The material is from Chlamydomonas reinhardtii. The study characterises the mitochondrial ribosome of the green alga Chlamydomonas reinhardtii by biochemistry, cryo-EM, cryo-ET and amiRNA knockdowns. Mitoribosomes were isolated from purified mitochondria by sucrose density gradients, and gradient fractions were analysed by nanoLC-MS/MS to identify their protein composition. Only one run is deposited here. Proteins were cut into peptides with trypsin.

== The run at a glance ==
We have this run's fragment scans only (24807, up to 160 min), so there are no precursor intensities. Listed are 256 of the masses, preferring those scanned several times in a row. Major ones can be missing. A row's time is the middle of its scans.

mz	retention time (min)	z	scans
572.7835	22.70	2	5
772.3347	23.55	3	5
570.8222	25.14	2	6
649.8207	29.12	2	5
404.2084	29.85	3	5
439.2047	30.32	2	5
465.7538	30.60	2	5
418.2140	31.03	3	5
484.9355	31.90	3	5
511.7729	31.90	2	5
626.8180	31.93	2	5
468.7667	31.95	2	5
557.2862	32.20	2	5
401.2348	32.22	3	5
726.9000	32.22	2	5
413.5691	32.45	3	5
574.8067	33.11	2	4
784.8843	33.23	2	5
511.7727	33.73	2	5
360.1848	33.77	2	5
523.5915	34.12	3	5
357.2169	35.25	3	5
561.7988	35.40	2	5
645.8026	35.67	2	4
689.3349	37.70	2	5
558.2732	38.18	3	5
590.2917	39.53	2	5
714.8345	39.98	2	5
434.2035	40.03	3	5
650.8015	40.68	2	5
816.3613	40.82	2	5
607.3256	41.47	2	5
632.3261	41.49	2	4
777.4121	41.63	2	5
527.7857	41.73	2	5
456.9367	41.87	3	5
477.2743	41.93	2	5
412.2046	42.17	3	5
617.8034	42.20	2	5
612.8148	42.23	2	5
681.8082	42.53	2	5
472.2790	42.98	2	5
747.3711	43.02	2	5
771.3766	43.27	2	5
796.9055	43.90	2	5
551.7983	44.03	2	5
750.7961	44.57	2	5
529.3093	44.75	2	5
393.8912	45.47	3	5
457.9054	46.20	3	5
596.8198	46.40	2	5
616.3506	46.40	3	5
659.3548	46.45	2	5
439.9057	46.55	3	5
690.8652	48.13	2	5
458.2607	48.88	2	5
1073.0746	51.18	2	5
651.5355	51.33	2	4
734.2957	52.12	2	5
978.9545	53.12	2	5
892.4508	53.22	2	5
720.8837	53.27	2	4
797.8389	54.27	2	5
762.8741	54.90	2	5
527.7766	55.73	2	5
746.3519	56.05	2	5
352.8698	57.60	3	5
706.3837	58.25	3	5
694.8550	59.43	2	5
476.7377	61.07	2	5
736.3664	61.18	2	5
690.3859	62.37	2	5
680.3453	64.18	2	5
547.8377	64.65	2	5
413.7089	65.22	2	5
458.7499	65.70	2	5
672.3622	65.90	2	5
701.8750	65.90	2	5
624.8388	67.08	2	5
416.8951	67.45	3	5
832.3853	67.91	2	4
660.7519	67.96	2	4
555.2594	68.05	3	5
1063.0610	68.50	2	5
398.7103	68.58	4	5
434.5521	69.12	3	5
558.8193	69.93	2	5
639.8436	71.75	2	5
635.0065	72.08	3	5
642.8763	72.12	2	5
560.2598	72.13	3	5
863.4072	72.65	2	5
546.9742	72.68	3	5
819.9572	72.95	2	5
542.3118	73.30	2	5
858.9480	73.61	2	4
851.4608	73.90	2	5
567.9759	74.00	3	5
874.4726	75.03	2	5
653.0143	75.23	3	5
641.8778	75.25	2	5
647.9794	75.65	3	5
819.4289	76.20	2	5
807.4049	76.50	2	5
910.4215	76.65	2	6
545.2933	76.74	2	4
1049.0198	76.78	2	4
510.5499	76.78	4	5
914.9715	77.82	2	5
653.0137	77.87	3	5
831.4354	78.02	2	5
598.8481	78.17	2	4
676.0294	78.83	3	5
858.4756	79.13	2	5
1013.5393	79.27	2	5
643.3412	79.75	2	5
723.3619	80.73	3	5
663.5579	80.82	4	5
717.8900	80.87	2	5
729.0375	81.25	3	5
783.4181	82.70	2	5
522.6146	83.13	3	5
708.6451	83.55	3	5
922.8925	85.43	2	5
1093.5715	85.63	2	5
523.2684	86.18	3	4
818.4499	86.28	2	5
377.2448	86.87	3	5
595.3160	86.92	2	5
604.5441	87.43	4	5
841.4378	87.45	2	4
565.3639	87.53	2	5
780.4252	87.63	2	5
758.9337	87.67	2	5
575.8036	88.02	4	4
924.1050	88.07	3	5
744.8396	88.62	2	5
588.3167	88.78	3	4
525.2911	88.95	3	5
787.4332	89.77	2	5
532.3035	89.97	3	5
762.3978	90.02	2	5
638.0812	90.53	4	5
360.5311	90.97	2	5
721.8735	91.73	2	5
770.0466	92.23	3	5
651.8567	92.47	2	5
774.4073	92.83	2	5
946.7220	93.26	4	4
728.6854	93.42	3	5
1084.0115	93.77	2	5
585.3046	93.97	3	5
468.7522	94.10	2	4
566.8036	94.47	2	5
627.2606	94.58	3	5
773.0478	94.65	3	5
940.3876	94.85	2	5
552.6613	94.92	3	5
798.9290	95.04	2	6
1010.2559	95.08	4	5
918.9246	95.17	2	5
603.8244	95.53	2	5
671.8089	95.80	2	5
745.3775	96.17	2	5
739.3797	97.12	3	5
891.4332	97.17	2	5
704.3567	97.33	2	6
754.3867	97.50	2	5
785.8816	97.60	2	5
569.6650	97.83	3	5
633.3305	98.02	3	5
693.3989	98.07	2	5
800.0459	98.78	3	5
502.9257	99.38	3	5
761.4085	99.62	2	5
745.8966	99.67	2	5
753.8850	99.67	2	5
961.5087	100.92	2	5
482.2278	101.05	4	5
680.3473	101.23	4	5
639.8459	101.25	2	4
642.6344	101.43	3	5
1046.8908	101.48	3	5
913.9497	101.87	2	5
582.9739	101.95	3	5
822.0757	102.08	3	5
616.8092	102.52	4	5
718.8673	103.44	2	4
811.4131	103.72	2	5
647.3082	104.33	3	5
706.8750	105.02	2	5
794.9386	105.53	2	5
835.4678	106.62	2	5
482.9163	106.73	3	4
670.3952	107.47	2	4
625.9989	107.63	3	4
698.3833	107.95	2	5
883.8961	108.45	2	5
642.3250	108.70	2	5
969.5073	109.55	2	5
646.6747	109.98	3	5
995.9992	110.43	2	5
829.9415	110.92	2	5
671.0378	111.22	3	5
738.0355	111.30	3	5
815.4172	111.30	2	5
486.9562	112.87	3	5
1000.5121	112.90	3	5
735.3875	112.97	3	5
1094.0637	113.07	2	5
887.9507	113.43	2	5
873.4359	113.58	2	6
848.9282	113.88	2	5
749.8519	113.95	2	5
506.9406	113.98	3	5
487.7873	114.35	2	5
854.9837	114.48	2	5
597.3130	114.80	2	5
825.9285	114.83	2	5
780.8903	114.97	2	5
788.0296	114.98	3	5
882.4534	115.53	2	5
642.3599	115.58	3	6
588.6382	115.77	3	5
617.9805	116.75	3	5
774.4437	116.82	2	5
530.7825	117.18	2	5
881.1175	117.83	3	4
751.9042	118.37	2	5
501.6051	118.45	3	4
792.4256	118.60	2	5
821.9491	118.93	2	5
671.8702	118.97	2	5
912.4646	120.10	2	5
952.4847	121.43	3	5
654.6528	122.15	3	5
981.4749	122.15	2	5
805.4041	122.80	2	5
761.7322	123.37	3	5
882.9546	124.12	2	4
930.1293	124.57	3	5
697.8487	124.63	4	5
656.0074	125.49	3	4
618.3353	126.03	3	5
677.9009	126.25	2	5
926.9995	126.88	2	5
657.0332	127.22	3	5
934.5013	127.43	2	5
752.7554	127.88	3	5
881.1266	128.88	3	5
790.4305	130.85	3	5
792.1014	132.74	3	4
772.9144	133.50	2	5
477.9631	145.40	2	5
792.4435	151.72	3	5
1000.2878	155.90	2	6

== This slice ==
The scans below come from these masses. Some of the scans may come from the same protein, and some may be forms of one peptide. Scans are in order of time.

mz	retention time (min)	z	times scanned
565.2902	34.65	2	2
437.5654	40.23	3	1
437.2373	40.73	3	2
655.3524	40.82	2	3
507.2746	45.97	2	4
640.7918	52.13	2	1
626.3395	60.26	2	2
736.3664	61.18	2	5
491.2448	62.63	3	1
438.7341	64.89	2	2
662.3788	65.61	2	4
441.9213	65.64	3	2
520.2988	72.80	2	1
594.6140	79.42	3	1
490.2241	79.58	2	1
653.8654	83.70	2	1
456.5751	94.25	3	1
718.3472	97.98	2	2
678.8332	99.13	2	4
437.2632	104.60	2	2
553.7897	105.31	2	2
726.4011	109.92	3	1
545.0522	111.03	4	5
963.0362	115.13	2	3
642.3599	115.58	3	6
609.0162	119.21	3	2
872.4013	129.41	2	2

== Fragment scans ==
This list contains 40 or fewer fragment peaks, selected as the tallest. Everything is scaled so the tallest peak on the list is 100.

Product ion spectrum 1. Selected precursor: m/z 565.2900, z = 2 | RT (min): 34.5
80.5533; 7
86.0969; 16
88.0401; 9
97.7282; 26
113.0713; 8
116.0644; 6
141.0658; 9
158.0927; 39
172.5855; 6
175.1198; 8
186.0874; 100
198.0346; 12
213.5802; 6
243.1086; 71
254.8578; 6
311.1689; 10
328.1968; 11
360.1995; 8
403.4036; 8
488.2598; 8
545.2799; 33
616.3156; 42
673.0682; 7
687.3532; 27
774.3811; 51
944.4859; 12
Annotation: 175.1198 is y1 | 360.1995 is y4 | 488.2598 is y6 | 545.2799 is y7 | 616.3156 is y8 | 687.3532 is y9 | 774.3811 is y10 | 944.4859 is y12 | 186.0874 is b2 | 243.1086 is b3 | 158.0927 is a2 | 86.0969 is immonium L/I
Candidate sequences: {"NAGLSAAGGAGAGR": "confident, 99%"}

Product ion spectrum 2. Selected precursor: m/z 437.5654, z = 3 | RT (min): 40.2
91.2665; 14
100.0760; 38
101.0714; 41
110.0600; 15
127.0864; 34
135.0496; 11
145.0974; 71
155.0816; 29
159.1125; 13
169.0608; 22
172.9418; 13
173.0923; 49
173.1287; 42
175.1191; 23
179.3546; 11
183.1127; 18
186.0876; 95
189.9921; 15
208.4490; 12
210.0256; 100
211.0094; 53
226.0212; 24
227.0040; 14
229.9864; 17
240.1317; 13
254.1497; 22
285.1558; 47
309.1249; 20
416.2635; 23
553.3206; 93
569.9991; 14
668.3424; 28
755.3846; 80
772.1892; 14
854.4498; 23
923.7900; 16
Annotation: 175.1191 is y1 | 416.2635 is y3 | 553.3206 is y4 | 668.3424 is y5 | 755.3846 is y6 | 854.4498 is y7 | 173.0923 is b2 | 155.0816 is b2-H2O | 254.1497 is b3-H2O | 145.0974 is a2 | 285.1558 is int(VGQ) | 101.0714 is immonium Q
Candidate sequences: {"ATVGQVSN(+0.98)HLQR": "confident, 99%"}

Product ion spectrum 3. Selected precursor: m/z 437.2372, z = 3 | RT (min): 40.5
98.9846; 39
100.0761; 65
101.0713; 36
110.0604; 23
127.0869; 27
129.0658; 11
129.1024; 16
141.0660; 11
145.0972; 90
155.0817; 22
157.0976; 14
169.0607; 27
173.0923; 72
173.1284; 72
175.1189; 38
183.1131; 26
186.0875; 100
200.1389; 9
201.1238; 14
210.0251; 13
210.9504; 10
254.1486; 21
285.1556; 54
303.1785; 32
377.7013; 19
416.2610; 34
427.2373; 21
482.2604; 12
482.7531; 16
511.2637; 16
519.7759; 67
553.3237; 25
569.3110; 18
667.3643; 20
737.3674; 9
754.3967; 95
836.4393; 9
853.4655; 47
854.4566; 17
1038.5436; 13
Compared with scan 2, this peptide measures about 0.98 Da lighter. Recurring here: scan 2's b2, y1, y3 and y4. Shifted by that mass: scan 2's y5 to 667.3643, y6 to 754.3967, y7 to 853.4655.
Annotation: 175.1189 is y1 | 303.1785 is y2 | 416.2610 is y3 | 553.3237 is y4 | 667.3643 is y5 | 754.3967 is y6 | 377.7013 is y6++ | 853.4655 is y7 | 427.2373 is y7++ | 1038.5436 is y9 | 519.7759 is y9++ | 569.3110 is y10++ | 173.0923 is b2 | 737.3674 is y6-NH3 | 836.4393 is y7-NH3 | 482.2604 is y8-H2O++ | 482.7531 is y8-NH3++ | 511.2637 is y9-NH3++ | 155.0817 is b2-H2O | 254.1486 is b3-H2O | 145.0972 is a2 | 129.1024 is int(VG-CO) | 157.0976 is int(VG) | 173.1284 is int(TV-CO) | 183.1131 is int(TV-H2O) | 186.0875 is int(GQ) | 201.1238 is int(TV) | 285.1556 is int(VGQ) | 101.0713 is immonium Q
Candidate sequences: {"ATVGQVSNHLQR": "confident, 99%"}

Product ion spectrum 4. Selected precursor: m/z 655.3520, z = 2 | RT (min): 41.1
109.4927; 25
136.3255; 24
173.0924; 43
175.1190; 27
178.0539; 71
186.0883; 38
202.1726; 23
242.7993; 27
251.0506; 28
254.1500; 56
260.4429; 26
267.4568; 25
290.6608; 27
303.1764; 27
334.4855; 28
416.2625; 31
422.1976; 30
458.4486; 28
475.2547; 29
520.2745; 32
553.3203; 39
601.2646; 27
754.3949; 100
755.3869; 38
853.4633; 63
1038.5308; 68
The same neutral mass as scan 3, in a different charge state. Recurring here: scan 3's b2, y1, y2, y3, y4, y6 and y7.
Annotation: 175.1190 is y1 | 303.1764 is y2 | 416.2625 is y3 | 553.3203 is y4 | 754.3949 is y6 | 853.4633 is y7 | 173.0924 is b2 | 254.1500 is b3-H2O | 186.0883 is int(GQ)
Candidate sequences: {"ATVGQVSNHLQR": "confident, 99%"}

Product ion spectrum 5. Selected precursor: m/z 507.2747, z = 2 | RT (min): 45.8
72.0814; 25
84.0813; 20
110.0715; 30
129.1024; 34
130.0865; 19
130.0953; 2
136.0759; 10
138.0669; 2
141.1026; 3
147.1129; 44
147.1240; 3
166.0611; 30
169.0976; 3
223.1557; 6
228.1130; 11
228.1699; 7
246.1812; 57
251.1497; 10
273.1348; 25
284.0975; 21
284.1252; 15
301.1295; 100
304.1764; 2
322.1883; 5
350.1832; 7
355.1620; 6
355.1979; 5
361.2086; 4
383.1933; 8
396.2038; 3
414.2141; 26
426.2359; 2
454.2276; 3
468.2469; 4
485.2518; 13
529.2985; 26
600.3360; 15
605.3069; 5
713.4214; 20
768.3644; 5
Annotation: 147.1129 is y1 | 246.1812 is y2 | 361.2086 is y3 | 529.2985 is y5 | 600.3360 is y6 | 713.4214 is y7 | 301.1295 is b2 | 414.2141 is b3 | 485.2518 is b4 | 768.3644 is b7 | 129.1024 is y1-H2O | 130.0865 is y1-NH3 | 228.1699 is y2-H2O | 396.2038 is b3-H2O | 273.1348 is a2 | 141.1026 is int(AP-CO) | 169.0976 is int(AP) | 223.1557 is int(HL-CO) | 251.1497 is int(HL) | 284.1252 is int(PAD) | 322.1883 is int(HLA) | 355.1620 is int(APAD) | 383.1933 is int(PADV) | 72.0814 is immonium V | 84.0813 is immonium K-NH3 | 110.0715 is immonium H | 136.0759 is immonium Y
Candidate sequences: {"YHLAPADVK": "confident, 99%"}

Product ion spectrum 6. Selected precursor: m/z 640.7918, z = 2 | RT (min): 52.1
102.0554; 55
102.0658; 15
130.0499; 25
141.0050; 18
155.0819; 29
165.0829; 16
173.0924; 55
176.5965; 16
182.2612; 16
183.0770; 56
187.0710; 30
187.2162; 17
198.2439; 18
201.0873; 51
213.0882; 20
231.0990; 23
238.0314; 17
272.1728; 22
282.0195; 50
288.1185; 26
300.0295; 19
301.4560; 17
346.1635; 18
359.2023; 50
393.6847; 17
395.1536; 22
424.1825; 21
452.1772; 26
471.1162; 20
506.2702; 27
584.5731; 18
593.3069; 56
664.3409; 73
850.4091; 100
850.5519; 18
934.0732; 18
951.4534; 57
Annotation: 272.1728 is y2 | 359.2023 is y3 | 506.2702 is y4 | 593.3069 is y5 | 664.3409 is y6 | 850.4091 is y8 | 951.4534 is y9 | 201.0873 is b2 | 183.0770 is b2-H2O | 102.0554 is a1 | 173.0924 is a2 | 187.0710 is int(GE) | 213.0882 is int(ET-H2O) | 231.0990 is int(ET) | 288.1185 is int(ETG)
Candidate sequences: {"EAETGEASFSPR": "confident, 99%"}

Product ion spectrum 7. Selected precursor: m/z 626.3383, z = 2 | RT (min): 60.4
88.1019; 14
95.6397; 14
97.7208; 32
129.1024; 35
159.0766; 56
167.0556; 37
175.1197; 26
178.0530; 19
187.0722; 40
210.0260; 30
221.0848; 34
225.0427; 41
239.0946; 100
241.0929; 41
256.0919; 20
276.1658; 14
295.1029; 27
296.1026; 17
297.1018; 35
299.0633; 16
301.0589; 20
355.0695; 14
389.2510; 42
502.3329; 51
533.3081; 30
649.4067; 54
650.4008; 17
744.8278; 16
Annotation: 175.1197 is y1 | 276.1658 is y2 | 389.2510 is y3 | 502.3329 is y4 | 649.4067 is y5 | 533.3081 is y9++ | 187.0722 is b2 | 256.0919 is b3-H2O | 159.0766 is a2
Candidate sequences: {"DASSNKFIITR": "confident, 99%"}

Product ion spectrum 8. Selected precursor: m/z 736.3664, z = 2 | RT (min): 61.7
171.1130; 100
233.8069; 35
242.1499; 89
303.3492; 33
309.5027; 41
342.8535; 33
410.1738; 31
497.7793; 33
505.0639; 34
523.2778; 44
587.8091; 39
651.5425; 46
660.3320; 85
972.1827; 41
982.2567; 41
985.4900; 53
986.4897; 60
Annotation: 523.2778 is y5 | 660.3320 is y6 | 985.4900 is y9 | 171.1130 is b2 | 242.1499 is b3 | 986.4897 is y9 isotope
Candidate sequences: {"GIAMNPIDHPHGGR": "probable, 90%"}

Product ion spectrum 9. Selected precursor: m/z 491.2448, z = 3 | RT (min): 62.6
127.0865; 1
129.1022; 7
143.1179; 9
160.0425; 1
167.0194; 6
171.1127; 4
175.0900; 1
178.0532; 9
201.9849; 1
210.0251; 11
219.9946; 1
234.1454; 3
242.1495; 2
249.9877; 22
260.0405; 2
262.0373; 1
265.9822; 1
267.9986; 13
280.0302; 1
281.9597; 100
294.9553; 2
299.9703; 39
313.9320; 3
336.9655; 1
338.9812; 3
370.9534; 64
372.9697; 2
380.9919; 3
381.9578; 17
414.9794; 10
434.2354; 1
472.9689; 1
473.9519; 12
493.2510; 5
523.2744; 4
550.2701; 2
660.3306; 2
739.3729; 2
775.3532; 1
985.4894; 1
Same neutral mass as scan 8, at another charge. Shared peaks include that scan's b2, b3, y5, y6 and y9.
Annotation: 523.2744 is y5 | 660.3306 is y6 | 775.3532 is y7 | 985.4894 is y9 | 493.2510 is y9++ | 550.2701 is y10++ | 171.1127 is b2 | 242.1495 is b3 | 143.1179 is a2
Candidate sequences: {"GIAMNPIDHPHGGR": "probable, 90%"}

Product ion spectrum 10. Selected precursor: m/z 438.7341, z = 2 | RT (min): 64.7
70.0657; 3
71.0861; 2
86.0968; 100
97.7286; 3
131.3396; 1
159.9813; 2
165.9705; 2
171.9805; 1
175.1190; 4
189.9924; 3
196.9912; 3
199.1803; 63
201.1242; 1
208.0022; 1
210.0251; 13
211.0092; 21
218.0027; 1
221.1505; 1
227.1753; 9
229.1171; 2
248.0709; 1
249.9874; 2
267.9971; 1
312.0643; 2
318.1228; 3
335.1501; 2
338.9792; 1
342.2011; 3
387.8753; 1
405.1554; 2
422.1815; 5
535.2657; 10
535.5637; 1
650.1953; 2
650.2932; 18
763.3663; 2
Annotation: 175.1190 is y1 | 335.1501 is y2 | 422.1815 is y3 | 535.2657 is y4 | 650.2932 is y5 | 227.1753 is b2 | 342.2011 is b3 | 318.1228 is y2-NH3 | 405.1554 is y3-NH3 | 199.1803 is a2 | 201.1242 is int(LS) | 229.1171 is int(ID) | 248.0709 is int(SC(+57.02)) | 86.0968 is immonium L/I
Candidate sequences: {"LIDLSC(+57.02)R": "confident, 99%"}

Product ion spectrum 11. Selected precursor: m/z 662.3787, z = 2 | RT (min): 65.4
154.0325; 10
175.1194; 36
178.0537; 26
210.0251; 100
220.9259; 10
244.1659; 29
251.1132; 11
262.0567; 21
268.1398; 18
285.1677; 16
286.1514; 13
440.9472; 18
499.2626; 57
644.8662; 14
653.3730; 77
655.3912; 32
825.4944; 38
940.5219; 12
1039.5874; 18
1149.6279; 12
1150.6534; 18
Annotation: 175.1194 is y1 | 655.3912 is y6 | 825.4944 is y8 | 940.5219 is y9 | 1039.5874 is y10 | 285.1677 is b2 | 499.2626 is b4 | 1149.6279 is b11 | 286.1514 is y2-NH3 | 268.1398 is b2-NH3 | 653.3730 is precursor-H2O++
Candidate sequences: {"QRVDGLPGVVQR": "probable, 90%"}

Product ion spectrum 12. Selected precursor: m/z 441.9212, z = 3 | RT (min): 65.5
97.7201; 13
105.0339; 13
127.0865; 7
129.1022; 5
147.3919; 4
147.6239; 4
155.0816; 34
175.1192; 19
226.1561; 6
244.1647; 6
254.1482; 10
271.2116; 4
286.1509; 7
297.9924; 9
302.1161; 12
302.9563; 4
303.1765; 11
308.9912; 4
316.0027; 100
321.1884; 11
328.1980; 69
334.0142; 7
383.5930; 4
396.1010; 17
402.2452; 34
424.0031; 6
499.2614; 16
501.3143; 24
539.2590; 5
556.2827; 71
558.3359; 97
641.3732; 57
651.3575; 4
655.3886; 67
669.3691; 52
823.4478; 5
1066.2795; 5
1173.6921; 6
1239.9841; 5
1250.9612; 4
The same neutral mass as scan 11, in a different charge state and at about the same time. Recurring here: scan 11's b4, y1 and y6.
Annotation: 175.1192 is y1 | 303.1765 is y2 | 402.2452 is y3 | 501.3143 is y4 | 558.3359 is y5 | 655.3886 is y6 | 328.1980 is y6++ | 499.2614 is b4 | 556.2827 is b5 | 669.3691 is b6 | 823.4478 is b8 | 286.1509 is y2-NH3 | 539.2590 is b5-NH3 | 651.3575 is b6-H2O | 641.3732 is a6 | 127.0865 is int(PG-CO) | 155.0816 is int(PG) | 254.1482 is int(PGV)
Candidate sequences: {"QRVDGLPGVVQR": "confident, 99%"}

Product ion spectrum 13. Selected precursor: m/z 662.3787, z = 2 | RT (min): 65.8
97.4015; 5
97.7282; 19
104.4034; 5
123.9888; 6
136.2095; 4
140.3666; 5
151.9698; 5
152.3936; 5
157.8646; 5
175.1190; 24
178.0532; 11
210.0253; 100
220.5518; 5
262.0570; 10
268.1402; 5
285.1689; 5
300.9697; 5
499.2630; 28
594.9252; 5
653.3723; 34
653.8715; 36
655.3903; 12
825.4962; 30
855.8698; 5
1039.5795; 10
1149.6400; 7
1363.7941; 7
The same precursor as scan 11 and at about the same time. Shared peaks include that scan's b2, b4, b11, y1, y6 and y8.
Annotation: 175.1190 is y1 | 655.3903 is y6 | 825.4962 is y8 | 285.1689 is b2 | 499.2630 is b4 | 1149.6400 is b11 | 268.1402 is b2-NH3 | 653.3723 is precursor-H2O++ | 653.8715 is precursor-NH3++
Candidate sequences: {"QRVDGLPGVVQR": "probable, 90%"}

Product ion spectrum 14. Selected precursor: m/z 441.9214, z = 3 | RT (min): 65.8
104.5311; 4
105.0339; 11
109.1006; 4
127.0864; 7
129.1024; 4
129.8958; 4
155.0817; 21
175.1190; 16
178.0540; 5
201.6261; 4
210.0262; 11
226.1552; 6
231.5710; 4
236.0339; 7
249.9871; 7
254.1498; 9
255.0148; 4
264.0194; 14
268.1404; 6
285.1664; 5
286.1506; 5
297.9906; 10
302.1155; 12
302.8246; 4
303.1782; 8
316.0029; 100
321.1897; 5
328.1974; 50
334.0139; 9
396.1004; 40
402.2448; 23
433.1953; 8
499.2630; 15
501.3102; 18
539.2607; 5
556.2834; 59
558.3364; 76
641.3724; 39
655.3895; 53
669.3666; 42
The same neutral mass as scan 11, at another charge and at about the same time. Shared peaks include that scan's b2, b4, y1 and y6.
Annotation: 175.1190 is y1 | 303.1782 is y2 | 402.2448 is y3 | 201.6261 is y3++ | 501.3102 is y4 | 558.3364 is y5 | 655.3895 is y6 | 328.1974 is y6++ | 285.1664 is b2 | 499.2630 is b4 | 556.2834 is b5 | 669.3666 is b6 | 286.1506 is y2-NH3 | 268.1404 is b2-NH3 | 539.2607 is b5-NH3 | 641.3724 is a6 | 127.0864 is int(PG-CO) | 155.0817 is int(PG) | 254.1498 is int(PGV)
Candidate sequences: {"QRVDGLPGVVQR": "confident, 99%"}

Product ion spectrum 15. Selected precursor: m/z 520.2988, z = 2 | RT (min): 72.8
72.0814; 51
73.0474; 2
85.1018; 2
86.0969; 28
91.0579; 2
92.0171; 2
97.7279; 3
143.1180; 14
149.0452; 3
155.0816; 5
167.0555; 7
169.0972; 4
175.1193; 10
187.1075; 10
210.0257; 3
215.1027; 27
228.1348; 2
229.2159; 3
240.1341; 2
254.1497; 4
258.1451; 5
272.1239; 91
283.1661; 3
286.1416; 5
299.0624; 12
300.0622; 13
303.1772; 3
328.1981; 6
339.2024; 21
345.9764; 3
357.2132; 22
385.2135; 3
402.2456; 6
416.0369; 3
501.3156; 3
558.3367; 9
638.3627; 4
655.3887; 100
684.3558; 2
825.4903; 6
Relative to scan 12, the neutral mass is about 284.16 Da lighter. Shared peaks include that scan's y1, y2, y3, y4, y5, y6 and y6++. Moved by the same mass: that scan's b4 to 215.1027 (b2 here), b5 to 272.1239 (b3 here).
Annotation: 175.1193 is y1 | 303.1772 is y2 | 402.2456 is y3 | 501.3156 is y4 | 558.3367 is y5 | 655.3887 is y6 | 328.1981 is y6++ | 825.4903 is y8 | 215.1027 is b2 | 272.1239 is b3 | 187.1075 is a2 | 155.0816 is int(PG) | 228.1348 is int(VQ) | 254.1497 is int(PGV) | 286.1416 is int(DGL) | 72.0814 is immonium V | 86.0969 is immonium L/I
Candidate sequences: {"VDGLPGVVQR": "confident, 99%"}

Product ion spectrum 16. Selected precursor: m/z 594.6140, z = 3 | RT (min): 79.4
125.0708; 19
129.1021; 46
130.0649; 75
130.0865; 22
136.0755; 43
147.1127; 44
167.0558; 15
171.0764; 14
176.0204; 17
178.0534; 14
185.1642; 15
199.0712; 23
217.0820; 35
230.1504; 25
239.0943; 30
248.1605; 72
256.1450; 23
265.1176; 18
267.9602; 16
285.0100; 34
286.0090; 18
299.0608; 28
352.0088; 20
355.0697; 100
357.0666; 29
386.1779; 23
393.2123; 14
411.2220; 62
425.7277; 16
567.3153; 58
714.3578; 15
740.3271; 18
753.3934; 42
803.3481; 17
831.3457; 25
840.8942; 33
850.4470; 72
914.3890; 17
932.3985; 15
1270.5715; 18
Annotation: 147.1127 is y1 | 248.1605 is y2 | 411.2220 is y3 | 567.3153 is y5 | 753.3934 is y6 | 850.4470 is y7 | 425.7277 is y7++ | 840.8942 is y15++ | 217.0820 is b2 | 831.3457 is b8 | 932.3985 is b9 | 129.1021 is y1-H2O | 130.0865 is y1-NH3 | 230.1504 is y2-H2O | 393.2123 is y3-H2O | 199.0712 is b2-H2O | 803.3481 is a8 | 265.1176 is int(YT) | 386.1779 is int(N(+0.98)GGR) | 136.0755 is immonium Y
Candidate sequences: {"TN(+0.98)GGRPSC(+57.02)TPWGVYTK": "confident, 98%"}

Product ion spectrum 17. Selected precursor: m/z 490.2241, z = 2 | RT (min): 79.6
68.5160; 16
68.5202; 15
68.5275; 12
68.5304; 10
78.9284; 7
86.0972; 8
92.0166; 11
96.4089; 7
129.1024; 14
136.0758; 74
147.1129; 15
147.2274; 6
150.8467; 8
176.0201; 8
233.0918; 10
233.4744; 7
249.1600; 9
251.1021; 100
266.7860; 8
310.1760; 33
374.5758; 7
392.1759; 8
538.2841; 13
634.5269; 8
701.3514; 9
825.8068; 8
Annotation: 147.1129 is y1 | 310.1760 is y2 | 538.2841 is y4 | 701.3514 is y5 | 129.1024 is y1-H2O | 251.1021 is a2 | 86.0972 is immonium L/I | 136.0758 is immonium Y
Candidate sequences: {"DYYIDYK": "probable, 95%"}

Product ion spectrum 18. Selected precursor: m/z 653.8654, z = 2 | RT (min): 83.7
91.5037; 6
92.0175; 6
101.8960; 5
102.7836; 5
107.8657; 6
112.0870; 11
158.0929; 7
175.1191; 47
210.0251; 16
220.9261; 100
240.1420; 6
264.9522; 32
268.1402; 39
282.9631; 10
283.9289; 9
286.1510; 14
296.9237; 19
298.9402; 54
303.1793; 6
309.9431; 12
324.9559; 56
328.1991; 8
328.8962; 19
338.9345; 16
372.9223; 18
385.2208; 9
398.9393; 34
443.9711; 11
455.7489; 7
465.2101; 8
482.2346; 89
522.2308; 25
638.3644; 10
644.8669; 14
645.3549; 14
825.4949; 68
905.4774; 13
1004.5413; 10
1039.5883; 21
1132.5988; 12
Compared with scan 12, this peptide measures about 17.03 Da lighter. Shared peaks include scan 12's y1, y2 and y6++. Shifted by that mass: scan 12's b4 to 482.2346.
Annotation: 175.1191 is y1 | 303.1793 is y2 | 328.1991 is y6++ | 825.4949 is y8 | 1039.5883 is y10 | 268.1402 is b2 | 482.2346 is b4 | 905.4774 is b9 | 1004.5413 is b10 | 1132.5988 is b11 | 158.0929 is y1-NH3 | 286.1510 is y2-NH3 | 385.2208 is y3-NH3 | 638.3644 is y6-NH3 | 465.2101 is b4-NH3 | 522.2308 is b5-NH3 | 240.1420 is a2 | 644.8669 is precursor-H2O++ | 645.3549 is precursor-NH3++ | 112.0870 is immonium R-NH3
Candidate sequences: {"(-17.03)-QRVDGLPGVVQR": "confident, 99%"}

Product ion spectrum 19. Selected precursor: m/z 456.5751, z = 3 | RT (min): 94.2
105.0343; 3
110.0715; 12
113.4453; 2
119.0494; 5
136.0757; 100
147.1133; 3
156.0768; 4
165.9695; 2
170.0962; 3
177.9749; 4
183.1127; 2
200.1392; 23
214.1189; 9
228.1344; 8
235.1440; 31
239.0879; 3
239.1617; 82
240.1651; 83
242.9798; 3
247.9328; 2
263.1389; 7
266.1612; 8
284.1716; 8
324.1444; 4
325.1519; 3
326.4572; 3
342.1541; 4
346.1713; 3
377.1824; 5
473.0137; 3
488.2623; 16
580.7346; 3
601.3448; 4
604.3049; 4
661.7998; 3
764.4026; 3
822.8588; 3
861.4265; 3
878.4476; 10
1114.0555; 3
Annotation: 147.1133 is y1 | 284.1716 is y2 | 488.2623 is y4 | 601.3448 is y5 | 764.4026 is y6 | 878.4476 is y7 | 263.1389 is b2 | 377.1824 is b3 | 604.3049 is b5 | 266.1612 is y2-H2O | 861.4265 is y7-NH3 | 235.1440 is a2 | 200.1392 is int(NI-CO) | 214.1189 is int(VN) | 228.1344 is int(NI) | 342.1541 is int(GFH) | 110.0715 is immonium H | 136.0757 is immonium Y
Candidate sequences: {"YVNINYLGFHK": "confident, 99%"}

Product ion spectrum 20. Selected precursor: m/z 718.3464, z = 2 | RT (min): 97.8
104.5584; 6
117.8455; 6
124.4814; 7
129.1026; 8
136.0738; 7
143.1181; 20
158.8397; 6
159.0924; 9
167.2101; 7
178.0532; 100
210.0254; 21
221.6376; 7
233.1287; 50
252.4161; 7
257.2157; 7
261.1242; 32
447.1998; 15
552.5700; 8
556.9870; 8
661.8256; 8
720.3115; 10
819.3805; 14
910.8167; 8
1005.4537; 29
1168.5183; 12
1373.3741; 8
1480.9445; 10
Annotation: 720.3115 is y6 | 819.3805 is y7 | 1005.4537 is y8 | 1168.5183 is y9 | 143.1181 is a2 | 447.1998 is int(PYW) | 136.0738 is immonium Y | 159.0924 is immonium W
Candidate sequences: {"AVPYWVDDESVR": "probable, 90%"}

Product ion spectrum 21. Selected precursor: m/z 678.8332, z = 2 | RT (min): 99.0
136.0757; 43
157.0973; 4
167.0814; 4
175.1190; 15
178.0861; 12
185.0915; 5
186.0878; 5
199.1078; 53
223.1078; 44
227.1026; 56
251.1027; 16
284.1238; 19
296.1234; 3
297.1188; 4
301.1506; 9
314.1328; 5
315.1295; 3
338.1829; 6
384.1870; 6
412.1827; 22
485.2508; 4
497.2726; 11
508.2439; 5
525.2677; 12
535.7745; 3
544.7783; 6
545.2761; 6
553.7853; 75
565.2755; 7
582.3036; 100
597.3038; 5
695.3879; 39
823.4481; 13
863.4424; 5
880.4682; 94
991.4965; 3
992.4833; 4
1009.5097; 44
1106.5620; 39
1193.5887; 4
Annotation: 175.1190 is y1 | 338.1829 is y2 | 485.2508 is y3 | 582.3036 is y4 | 695.3879 is y5 | 823.4481 is y6 | 880.4682 is y7 | 1009.5097 is y8 | 1106.5620 is y9 | 553.7853 is y9++ | 1193.5887 is y10 | 597.3038 is y10++ | 251.1027 is b2 | 565.2755 is y4-NH3 | 863.4424 is y7-NH3 | 991.4965 is y8-H2O | 992.4833 is y8-NH3 | 544.7783 is y9-H2O++ | 545.2761 is y9-NH3++ | 223.1078 is a2 | 157.0973 is int(SP-CO) | 167.0814 is int(SP-H2O) | 185.0915 is int(SP) | 186.0878 is int(GQ) | 199.1078 is int(PE-CO) | 227.1026 is int(PE) | 284.1238 is int(PEG) | 296.1234 is int(SPE-H2O) | 297.1188 is int(EGQ-H2O) | 314.1328 is int(SPE) | 315.1295 is int(EGQ) | 412.1827 is int(PEGQ) | 525.2677 is int(PEGQL) | 136.0757 is immonium Y
Candidate sequences: {"YSPEGQLPFYR": "confident, 99%"}

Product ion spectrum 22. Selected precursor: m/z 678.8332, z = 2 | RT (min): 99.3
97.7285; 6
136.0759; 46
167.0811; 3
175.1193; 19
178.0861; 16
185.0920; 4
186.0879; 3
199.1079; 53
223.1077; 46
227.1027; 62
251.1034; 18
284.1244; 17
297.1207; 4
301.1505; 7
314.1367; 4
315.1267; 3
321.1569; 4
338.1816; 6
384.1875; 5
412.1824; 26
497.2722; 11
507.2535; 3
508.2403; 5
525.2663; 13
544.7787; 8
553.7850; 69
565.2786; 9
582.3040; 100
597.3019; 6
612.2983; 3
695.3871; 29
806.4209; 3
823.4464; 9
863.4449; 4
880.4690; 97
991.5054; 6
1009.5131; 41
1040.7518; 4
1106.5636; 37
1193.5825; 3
The same precursor as scan 21 and at about the same time. The peaks in common include that scan's y4, y5, y6, y7, y8, y9, y9++ and y10++.
Annotation: 175.1193 is y1 | 338.1816 is y2 | 582.3040 is y4 | 695.3871 is y5 | 823.4464 is y6 | 880.4690 is y7 | 1009.5131 is y8 | 1106.5636 is y9 | 553.7850 is y9++ | 597.3019 is y10++ | 251.1034 is b2 | 321.1569 is y2-NH3 | 565.2786 is y4-NH3 | 806.4209 is y6-NH3 | 863.4449 is y7-NH3 | 991.5054 is y8-H2O | 544.7787 is y9-H2O++ | 223.1077 is a2 | 167.0811 is int(SP-H2O) | 185.0920 is int(SP) | 186.0879 is int(GQ) | 199.1079 is int(PE-CO) | 227.1027 is int(PE) | 284.1244 is int(PEG) | 314.1367 is int(SPE) | 412.1824 is int(PEGQ) | 525.2663 is int(PEGQL) | 136.0759 is immonium Y
Candidate sequences: {"YSPEGQLPFYR": "confident, 99%"}

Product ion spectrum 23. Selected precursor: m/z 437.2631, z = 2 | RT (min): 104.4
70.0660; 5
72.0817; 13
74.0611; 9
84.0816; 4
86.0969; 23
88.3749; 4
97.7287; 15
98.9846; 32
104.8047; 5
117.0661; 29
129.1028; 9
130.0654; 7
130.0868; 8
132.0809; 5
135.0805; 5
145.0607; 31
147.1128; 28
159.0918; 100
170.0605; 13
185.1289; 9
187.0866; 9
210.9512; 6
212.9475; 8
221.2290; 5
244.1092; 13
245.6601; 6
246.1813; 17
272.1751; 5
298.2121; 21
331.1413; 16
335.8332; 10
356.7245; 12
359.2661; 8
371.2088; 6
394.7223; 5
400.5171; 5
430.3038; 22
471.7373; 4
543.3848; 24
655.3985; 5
Annotation: 147.1128 is y1 | 246.1813 is y2 | 359.2661 is y3 | 430.3038 is y4 | 543.3848 is y5 | 145.0607 is b2 | 331.1413 is b3 | 129.1028 is y1-H2O | 130.0868 is y1-NH3 | 356.7245 is y6-NH3++ | 117.0661 is a2 | 185.1289 is int(LA) | 244.1092 is int(GW) | 298.2121 is int(LAL) | 371.2088 is int(WLA) | 72.0817 is immonium V | 84.0816 is immonium K-NH3 | 86.0969 is immonium L/I | 159.0918 is immonium W
Candidate sequences: {"SGWLALVK": "confident, 99%"}

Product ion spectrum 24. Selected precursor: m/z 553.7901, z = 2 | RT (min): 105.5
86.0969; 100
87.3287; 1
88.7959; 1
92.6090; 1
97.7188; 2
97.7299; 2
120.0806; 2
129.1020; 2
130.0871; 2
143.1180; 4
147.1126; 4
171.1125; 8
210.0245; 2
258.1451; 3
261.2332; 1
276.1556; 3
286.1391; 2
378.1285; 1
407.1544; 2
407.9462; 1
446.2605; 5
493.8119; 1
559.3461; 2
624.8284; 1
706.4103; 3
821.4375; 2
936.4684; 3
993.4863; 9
Annotation: 147.1126 is y1 | 276.1556 is y2 | 446.2605 is y4 | 559.3461 is y5 | 706.4103 is y6 | 821.4375 is y7 | 936.4684 is y8 | 993.4863 is y9 | 171.1125 is b2 | 286.1391 is b3 | 129.1020 is y1-H2O | 130.0871 is y1-NH3 | 143.1180 is a2 | 258.1451 is a3 | 378.1285 is int(DDF) | 86.0969 is immonium L/I | 120.0806 is immonium F
Candidate sequences: {"IGDDFLGLEK": "confident, 99%"}

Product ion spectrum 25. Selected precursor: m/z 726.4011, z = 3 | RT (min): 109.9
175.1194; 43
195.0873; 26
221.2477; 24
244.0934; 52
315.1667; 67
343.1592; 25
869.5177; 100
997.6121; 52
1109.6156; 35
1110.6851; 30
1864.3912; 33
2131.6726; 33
Annotation: 175.1194 is y1 | 869.5177 is y8 | 997.6121 is y9 | 1110.6851 is y10 | 244.0934 is b3 | 343.1592 is b4 | 315.1667 is a4 | 195.0873 is int(GH)
Candidate sequences: {"AGDVLMSGHGAAIKPGNVLTLR": "probable, 90%"}

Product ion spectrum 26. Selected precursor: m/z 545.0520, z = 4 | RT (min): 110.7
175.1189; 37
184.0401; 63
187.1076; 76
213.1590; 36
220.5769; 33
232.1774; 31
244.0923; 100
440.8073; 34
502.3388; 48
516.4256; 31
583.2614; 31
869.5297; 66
Same neutral mass as scan 25, at another charge. Recurring here: that scan's b3, y1 and y8.
Annotation: 175.1189 is y1 | 502.3388 is y4 | 869.5297 is y8 | 244.0923 is b3 | 213.1590 is int(VL)
Candidate sequences: {"AGDVLMSGHGAAIKPGNVLTLR": "possible, 60%"}

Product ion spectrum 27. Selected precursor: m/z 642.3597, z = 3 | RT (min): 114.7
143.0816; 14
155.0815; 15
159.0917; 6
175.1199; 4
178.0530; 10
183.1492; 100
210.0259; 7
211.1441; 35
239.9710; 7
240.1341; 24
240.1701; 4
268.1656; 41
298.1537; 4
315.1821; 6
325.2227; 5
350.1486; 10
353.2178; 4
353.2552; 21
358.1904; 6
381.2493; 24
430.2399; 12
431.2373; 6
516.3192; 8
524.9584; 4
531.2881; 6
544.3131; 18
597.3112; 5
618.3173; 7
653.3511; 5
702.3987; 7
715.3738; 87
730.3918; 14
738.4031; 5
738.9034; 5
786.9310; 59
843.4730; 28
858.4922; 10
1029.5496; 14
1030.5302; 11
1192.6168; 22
Annotation: 175.1199 is y1 | 430.2399 is y4 | 531.2881 is y5 | 618.3173 is y6 | 715.3738 is y7 | 358.1904 is y7++ | 843.4730 is y8 | 1029.5496 is y9 | 1192.6168 is y10 | 653.3511 is y11++ | 738.4031 is y13++ | 786.9310 is y14++ | 143.0816 is b2 | 240.1341 is b3 | 353.2178 is b4 | 325.2227 is a4 | 155.0815 is int(PG) | 183.1492 is int(PL-CO) | 211.1441 is int(PL) | 268.1656 is int(LPG) | 315.1821 is int(WK) | 350.1486 is int(YW) | 381.2493 is int(LPGL) | 544.3131 is int(PGLIY) | 730.3918 is int(PGLIYW) | 159.0917 is immonium W | 738.9034 is y13++ isotope
Candidate sequences: {"AAPLPGLIYWKPSTPGTR": "confident, 99%"}

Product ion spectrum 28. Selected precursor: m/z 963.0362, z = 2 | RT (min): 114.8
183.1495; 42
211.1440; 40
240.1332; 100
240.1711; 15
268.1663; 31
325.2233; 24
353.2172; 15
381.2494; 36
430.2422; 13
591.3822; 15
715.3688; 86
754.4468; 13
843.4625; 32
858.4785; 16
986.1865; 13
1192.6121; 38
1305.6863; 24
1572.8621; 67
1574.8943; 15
Same neutral mass as scan 27, in a different charge state and at about the same time. Shared peaks include scan 27's b3, b4, y4, y7, y8 and y10.
Annotation: 430.2422 is y4 | 715.3688 is y7 | 843.4625 is y8 | 1192.6121 is y10 | 1305.6863 is y11 | 1572.8621 is y14 | 240.1332 is b3 | 353.2172 is b4 | 1574.8943 is b15-H2O | 325.2233 is a4 | 183.1495 is int(PL-CO) | 211.1440 is int(PL) | 268.1663 is int(LPG) | 381.2494 is int(LPGL) | 591.3822 is int(PLPGLI)
Candidate sequences: {"AAPLPGLIYWKPSTPGTR": "probable, 90%"}

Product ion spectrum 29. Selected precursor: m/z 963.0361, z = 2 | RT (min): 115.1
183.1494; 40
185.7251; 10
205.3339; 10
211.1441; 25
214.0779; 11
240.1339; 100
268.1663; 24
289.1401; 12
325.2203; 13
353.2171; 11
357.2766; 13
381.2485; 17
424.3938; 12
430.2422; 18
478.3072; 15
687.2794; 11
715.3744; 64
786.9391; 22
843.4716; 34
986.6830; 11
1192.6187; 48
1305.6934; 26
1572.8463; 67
Same precursor as scan 28 and at about the same time. Shared peaks include that scan's b3, b4, y4, y7, y8, y10, y11 and y14.
Annotation: 430.2422 is y4 | 715.3744 is y7 | 843.4716 is y8 | 1192.6187 is y10 | 1305.6934 is y11 | 1572.8463 is y14 | 786.9391 is y14++ | 240.1339 is b3 | 353.2171 is b4 | 183.1494 is int(PL-CO) | 211.1441 is int(PL) | 268.1663 is int(LPG) | 381.2485 is int(LPGL)
Candidate sequences: {"AAPLPGLIYWKPSTPGTR": "probable, 90%"}

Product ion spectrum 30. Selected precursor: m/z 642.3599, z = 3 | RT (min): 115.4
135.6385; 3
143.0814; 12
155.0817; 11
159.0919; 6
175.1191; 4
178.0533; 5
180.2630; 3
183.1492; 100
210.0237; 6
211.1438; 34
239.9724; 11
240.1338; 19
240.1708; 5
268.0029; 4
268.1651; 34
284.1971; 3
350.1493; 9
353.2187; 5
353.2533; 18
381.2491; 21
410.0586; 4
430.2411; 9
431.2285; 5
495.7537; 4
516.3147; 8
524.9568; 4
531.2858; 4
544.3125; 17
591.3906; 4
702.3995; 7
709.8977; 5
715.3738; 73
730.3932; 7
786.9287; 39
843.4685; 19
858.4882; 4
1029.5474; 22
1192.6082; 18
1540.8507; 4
The same neutral mass as scan 28, in a different charge state. Shared peaks include scan 28's b3, b4, y4, y7, y8 and y10.
Annotation: 175.1191 is y1 | 430.2411 is y4 | 531.2858 is y5 | 715.3738 is y7 | 843.4685 is y8 | 1029.5474 is y9 | 1192.6082 is y10 | 709.8977 is y12++ | 786.9287 is y14++ | 143.0814 is b2 | 240.1338 is b3 | 353.2187 is b4 | 155.0817 is int(PG) | 183.1492 is int(PL-CO) | 211.1438 is int(PL) | 268.1651 is int(LPG) | 284.1971 is int(GLI) | 350.1493 is int(YW) | 381.2491 is int(LPGL) | 544.3125 is int(PGLIY) | 591.3906 is int(PLPGLI) | 730.3932 is int(PGLIYW) | 159.0919 is immonium W
Candidate sequences: {"AAPLPGLIYWKPSTPGTR": "confident, 99%"}

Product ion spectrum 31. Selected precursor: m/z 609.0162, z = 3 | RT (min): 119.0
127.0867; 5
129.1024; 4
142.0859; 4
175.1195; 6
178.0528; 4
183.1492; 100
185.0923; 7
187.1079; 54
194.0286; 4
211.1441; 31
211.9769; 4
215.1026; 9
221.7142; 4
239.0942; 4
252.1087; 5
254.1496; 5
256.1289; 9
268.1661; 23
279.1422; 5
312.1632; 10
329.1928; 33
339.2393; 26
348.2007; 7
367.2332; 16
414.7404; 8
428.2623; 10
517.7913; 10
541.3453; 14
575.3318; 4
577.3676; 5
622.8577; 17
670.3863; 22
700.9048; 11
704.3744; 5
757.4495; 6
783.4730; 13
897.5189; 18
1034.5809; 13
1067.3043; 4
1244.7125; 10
Annotation: 175.1195 is y1 | 329.1928 is y3 | 428.2623 is y4 | 541.3453 is y5 | 670.3863 is y6 | 783.4730 is y7 | 897.5189 is y8 | 1034.5809 is y9 | 517.7913 is y9++ | 1244.7125 is y11 | 622.8577 is y11++ | 700.9048 is y13++ | 757.4495 is y14++ | 215.1026 is b2 | 312.1632 is y3-NH3 | 187.1079 is a2 | 183.1492 is int(PI-CO) | 211.1441 is int(PI) | 252.1087 is int(HN) | 254.1496 is int(GVP) | 268.1661 is int(PIG) | 348.2007 is int(PIH) | 367.2332 is int(VPIG) | 575.3318 is int(PIHNI) | 577.3676 is int(PIGVPI) | 704.3744 is int(PIHNIE)
Candidate sequences: {"DVPIGVPIHNIELVPGR": "confident, 99%"}

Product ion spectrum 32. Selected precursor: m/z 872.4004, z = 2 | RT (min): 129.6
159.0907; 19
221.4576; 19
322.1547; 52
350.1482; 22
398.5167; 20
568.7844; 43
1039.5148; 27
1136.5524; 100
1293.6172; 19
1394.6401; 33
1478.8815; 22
Annotation: 1039.5148 is y8 | 1136.5524 is y9 | 568.7844 is y9++ | 1394.6401 is y12 | 350.1482 is b2 | 322.1547 is a2 | 159.0907 is immonium W
Candidate sequences: {"WYGSNPPNMVFFER": "possible, 60%"}

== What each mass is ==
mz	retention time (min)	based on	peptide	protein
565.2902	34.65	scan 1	NAGLSAAGGAGAGR	SPX domain-containing protein (A0A2K3DF66)
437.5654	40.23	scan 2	ATVGQVSN(+0.98)HLQR	Uncharacterized protein (A0A2K3DL58)
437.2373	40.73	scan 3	ATVGQVSNHLQR	Uncharacterized protein (A0A2K3DL58)
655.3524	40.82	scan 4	ATVGQVSNHLQR	Uncharacterized protein (A0A2K3DL58)
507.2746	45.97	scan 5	YHLAPADVK	Uncharacterized protein (A0A2K3DL58)
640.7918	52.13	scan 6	EAETGEASFSPR	SPX domain-containing protein (A0A2K3DF66)
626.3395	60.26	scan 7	DASSNKFIITR	Uncharacterized protein (A0A2K3DL58)
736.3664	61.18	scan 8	GIAMNPIDHPHGGR	Uncharacterized protein (A0A2K3DL58)
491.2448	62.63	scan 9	GIAMNPIDHPHGGR	Uncharacterized protein (A0A2K3DL58)
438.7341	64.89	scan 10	LIDLSC(+57.02)R	Uncharacterized protein (A0A2K3DL58)
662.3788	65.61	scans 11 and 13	QRVDGLPGVVQR	Uncharacterized protein (A0A2K3DL58)
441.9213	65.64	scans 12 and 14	QRVDGLPGVVQR	Uncharacterized protein (A0A2K3DL58)
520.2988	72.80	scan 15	VDGLPGVVQR	Uncharacterized protein (A0A2K3DL58)
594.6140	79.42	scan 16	TN(+0.98)GGRPSC(+57.02)TPWGVYTK	Uncharacterized protein (A0A2K3DL58)
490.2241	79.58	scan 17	DYYIDYK	SPX domain-containing protein (A0A2K3DF66)
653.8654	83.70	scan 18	(-17.03)-QRVDGLPGVVQR	Uncharacterized protein (A0A2K3DL58)
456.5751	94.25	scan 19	YVNINYLGFHK	SPX domain-containing protein (A0A2K3DF66)
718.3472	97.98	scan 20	AVPYWVDDESVR	SPX domain-containing protein (A0A2K3DF66)
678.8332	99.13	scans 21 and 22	YSPEGQLPFYR	Uncharacterized protein (A0A2K3DL58)
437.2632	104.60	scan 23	SGWLALVK	Uncharacterized protein (A0A2K3DL58)
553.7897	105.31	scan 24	IGDDFLGLEK	SPX domain-containing protein (A0A2K3DF66)
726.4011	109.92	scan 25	AGDVLMSGHGAAIKPGNVLTLR	Uncharacterized protein (A0A2K3DL58)
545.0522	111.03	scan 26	AGDVLMSGHGAAIKPGNVLTLR (uncertain)	Uncharacterized protein (A0A2K3DL58), if the peptide is right
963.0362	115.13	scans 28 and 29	AAPLPGLIYWKPSTPGTR	Uncharacterized protein (A0A2K3DL58)
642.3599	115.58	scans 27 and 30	AAPLPGLIYWKPSTPGTR	Uncharacterized protein (A0A2K3DL58)
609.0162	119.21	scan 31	DVPIGVPIHNIELVPGR	Uncharacterized protein (A0A2K3DL58)
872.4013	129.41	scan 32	WYGSNPPNMVFFER (uncertain)	SPX domain-containing protein (A0A2K3DF66), if the peptide is right

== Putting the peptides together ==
- Scans 1, 6, 17, 19, 20 and 24: 6 peptides of SPX domain-containing protein (CHLRE_09g402775v5, A0A2K3DF66). These scans cover residues 17-23, 35-46, 118-138, 478-489 and 582-595 of its 778 residues. Scan 32 may belong here too.
- Scans 2, 3, 4, 5, 7, 8, 9, 10, 11, 12, 13, 14, 15, 16, 18, 21, 22, 23, 25, 27, 28, 29, 30 and 31: 13 peptides of Uncharacterized protein (CHLRE_07g348850v5, A0A2K3DL58). These scans cover residues 68-85, 143-154, 162-228, 261-279, 300-329 and 337-347 of its 383 residues. Scan 26 may belong here too.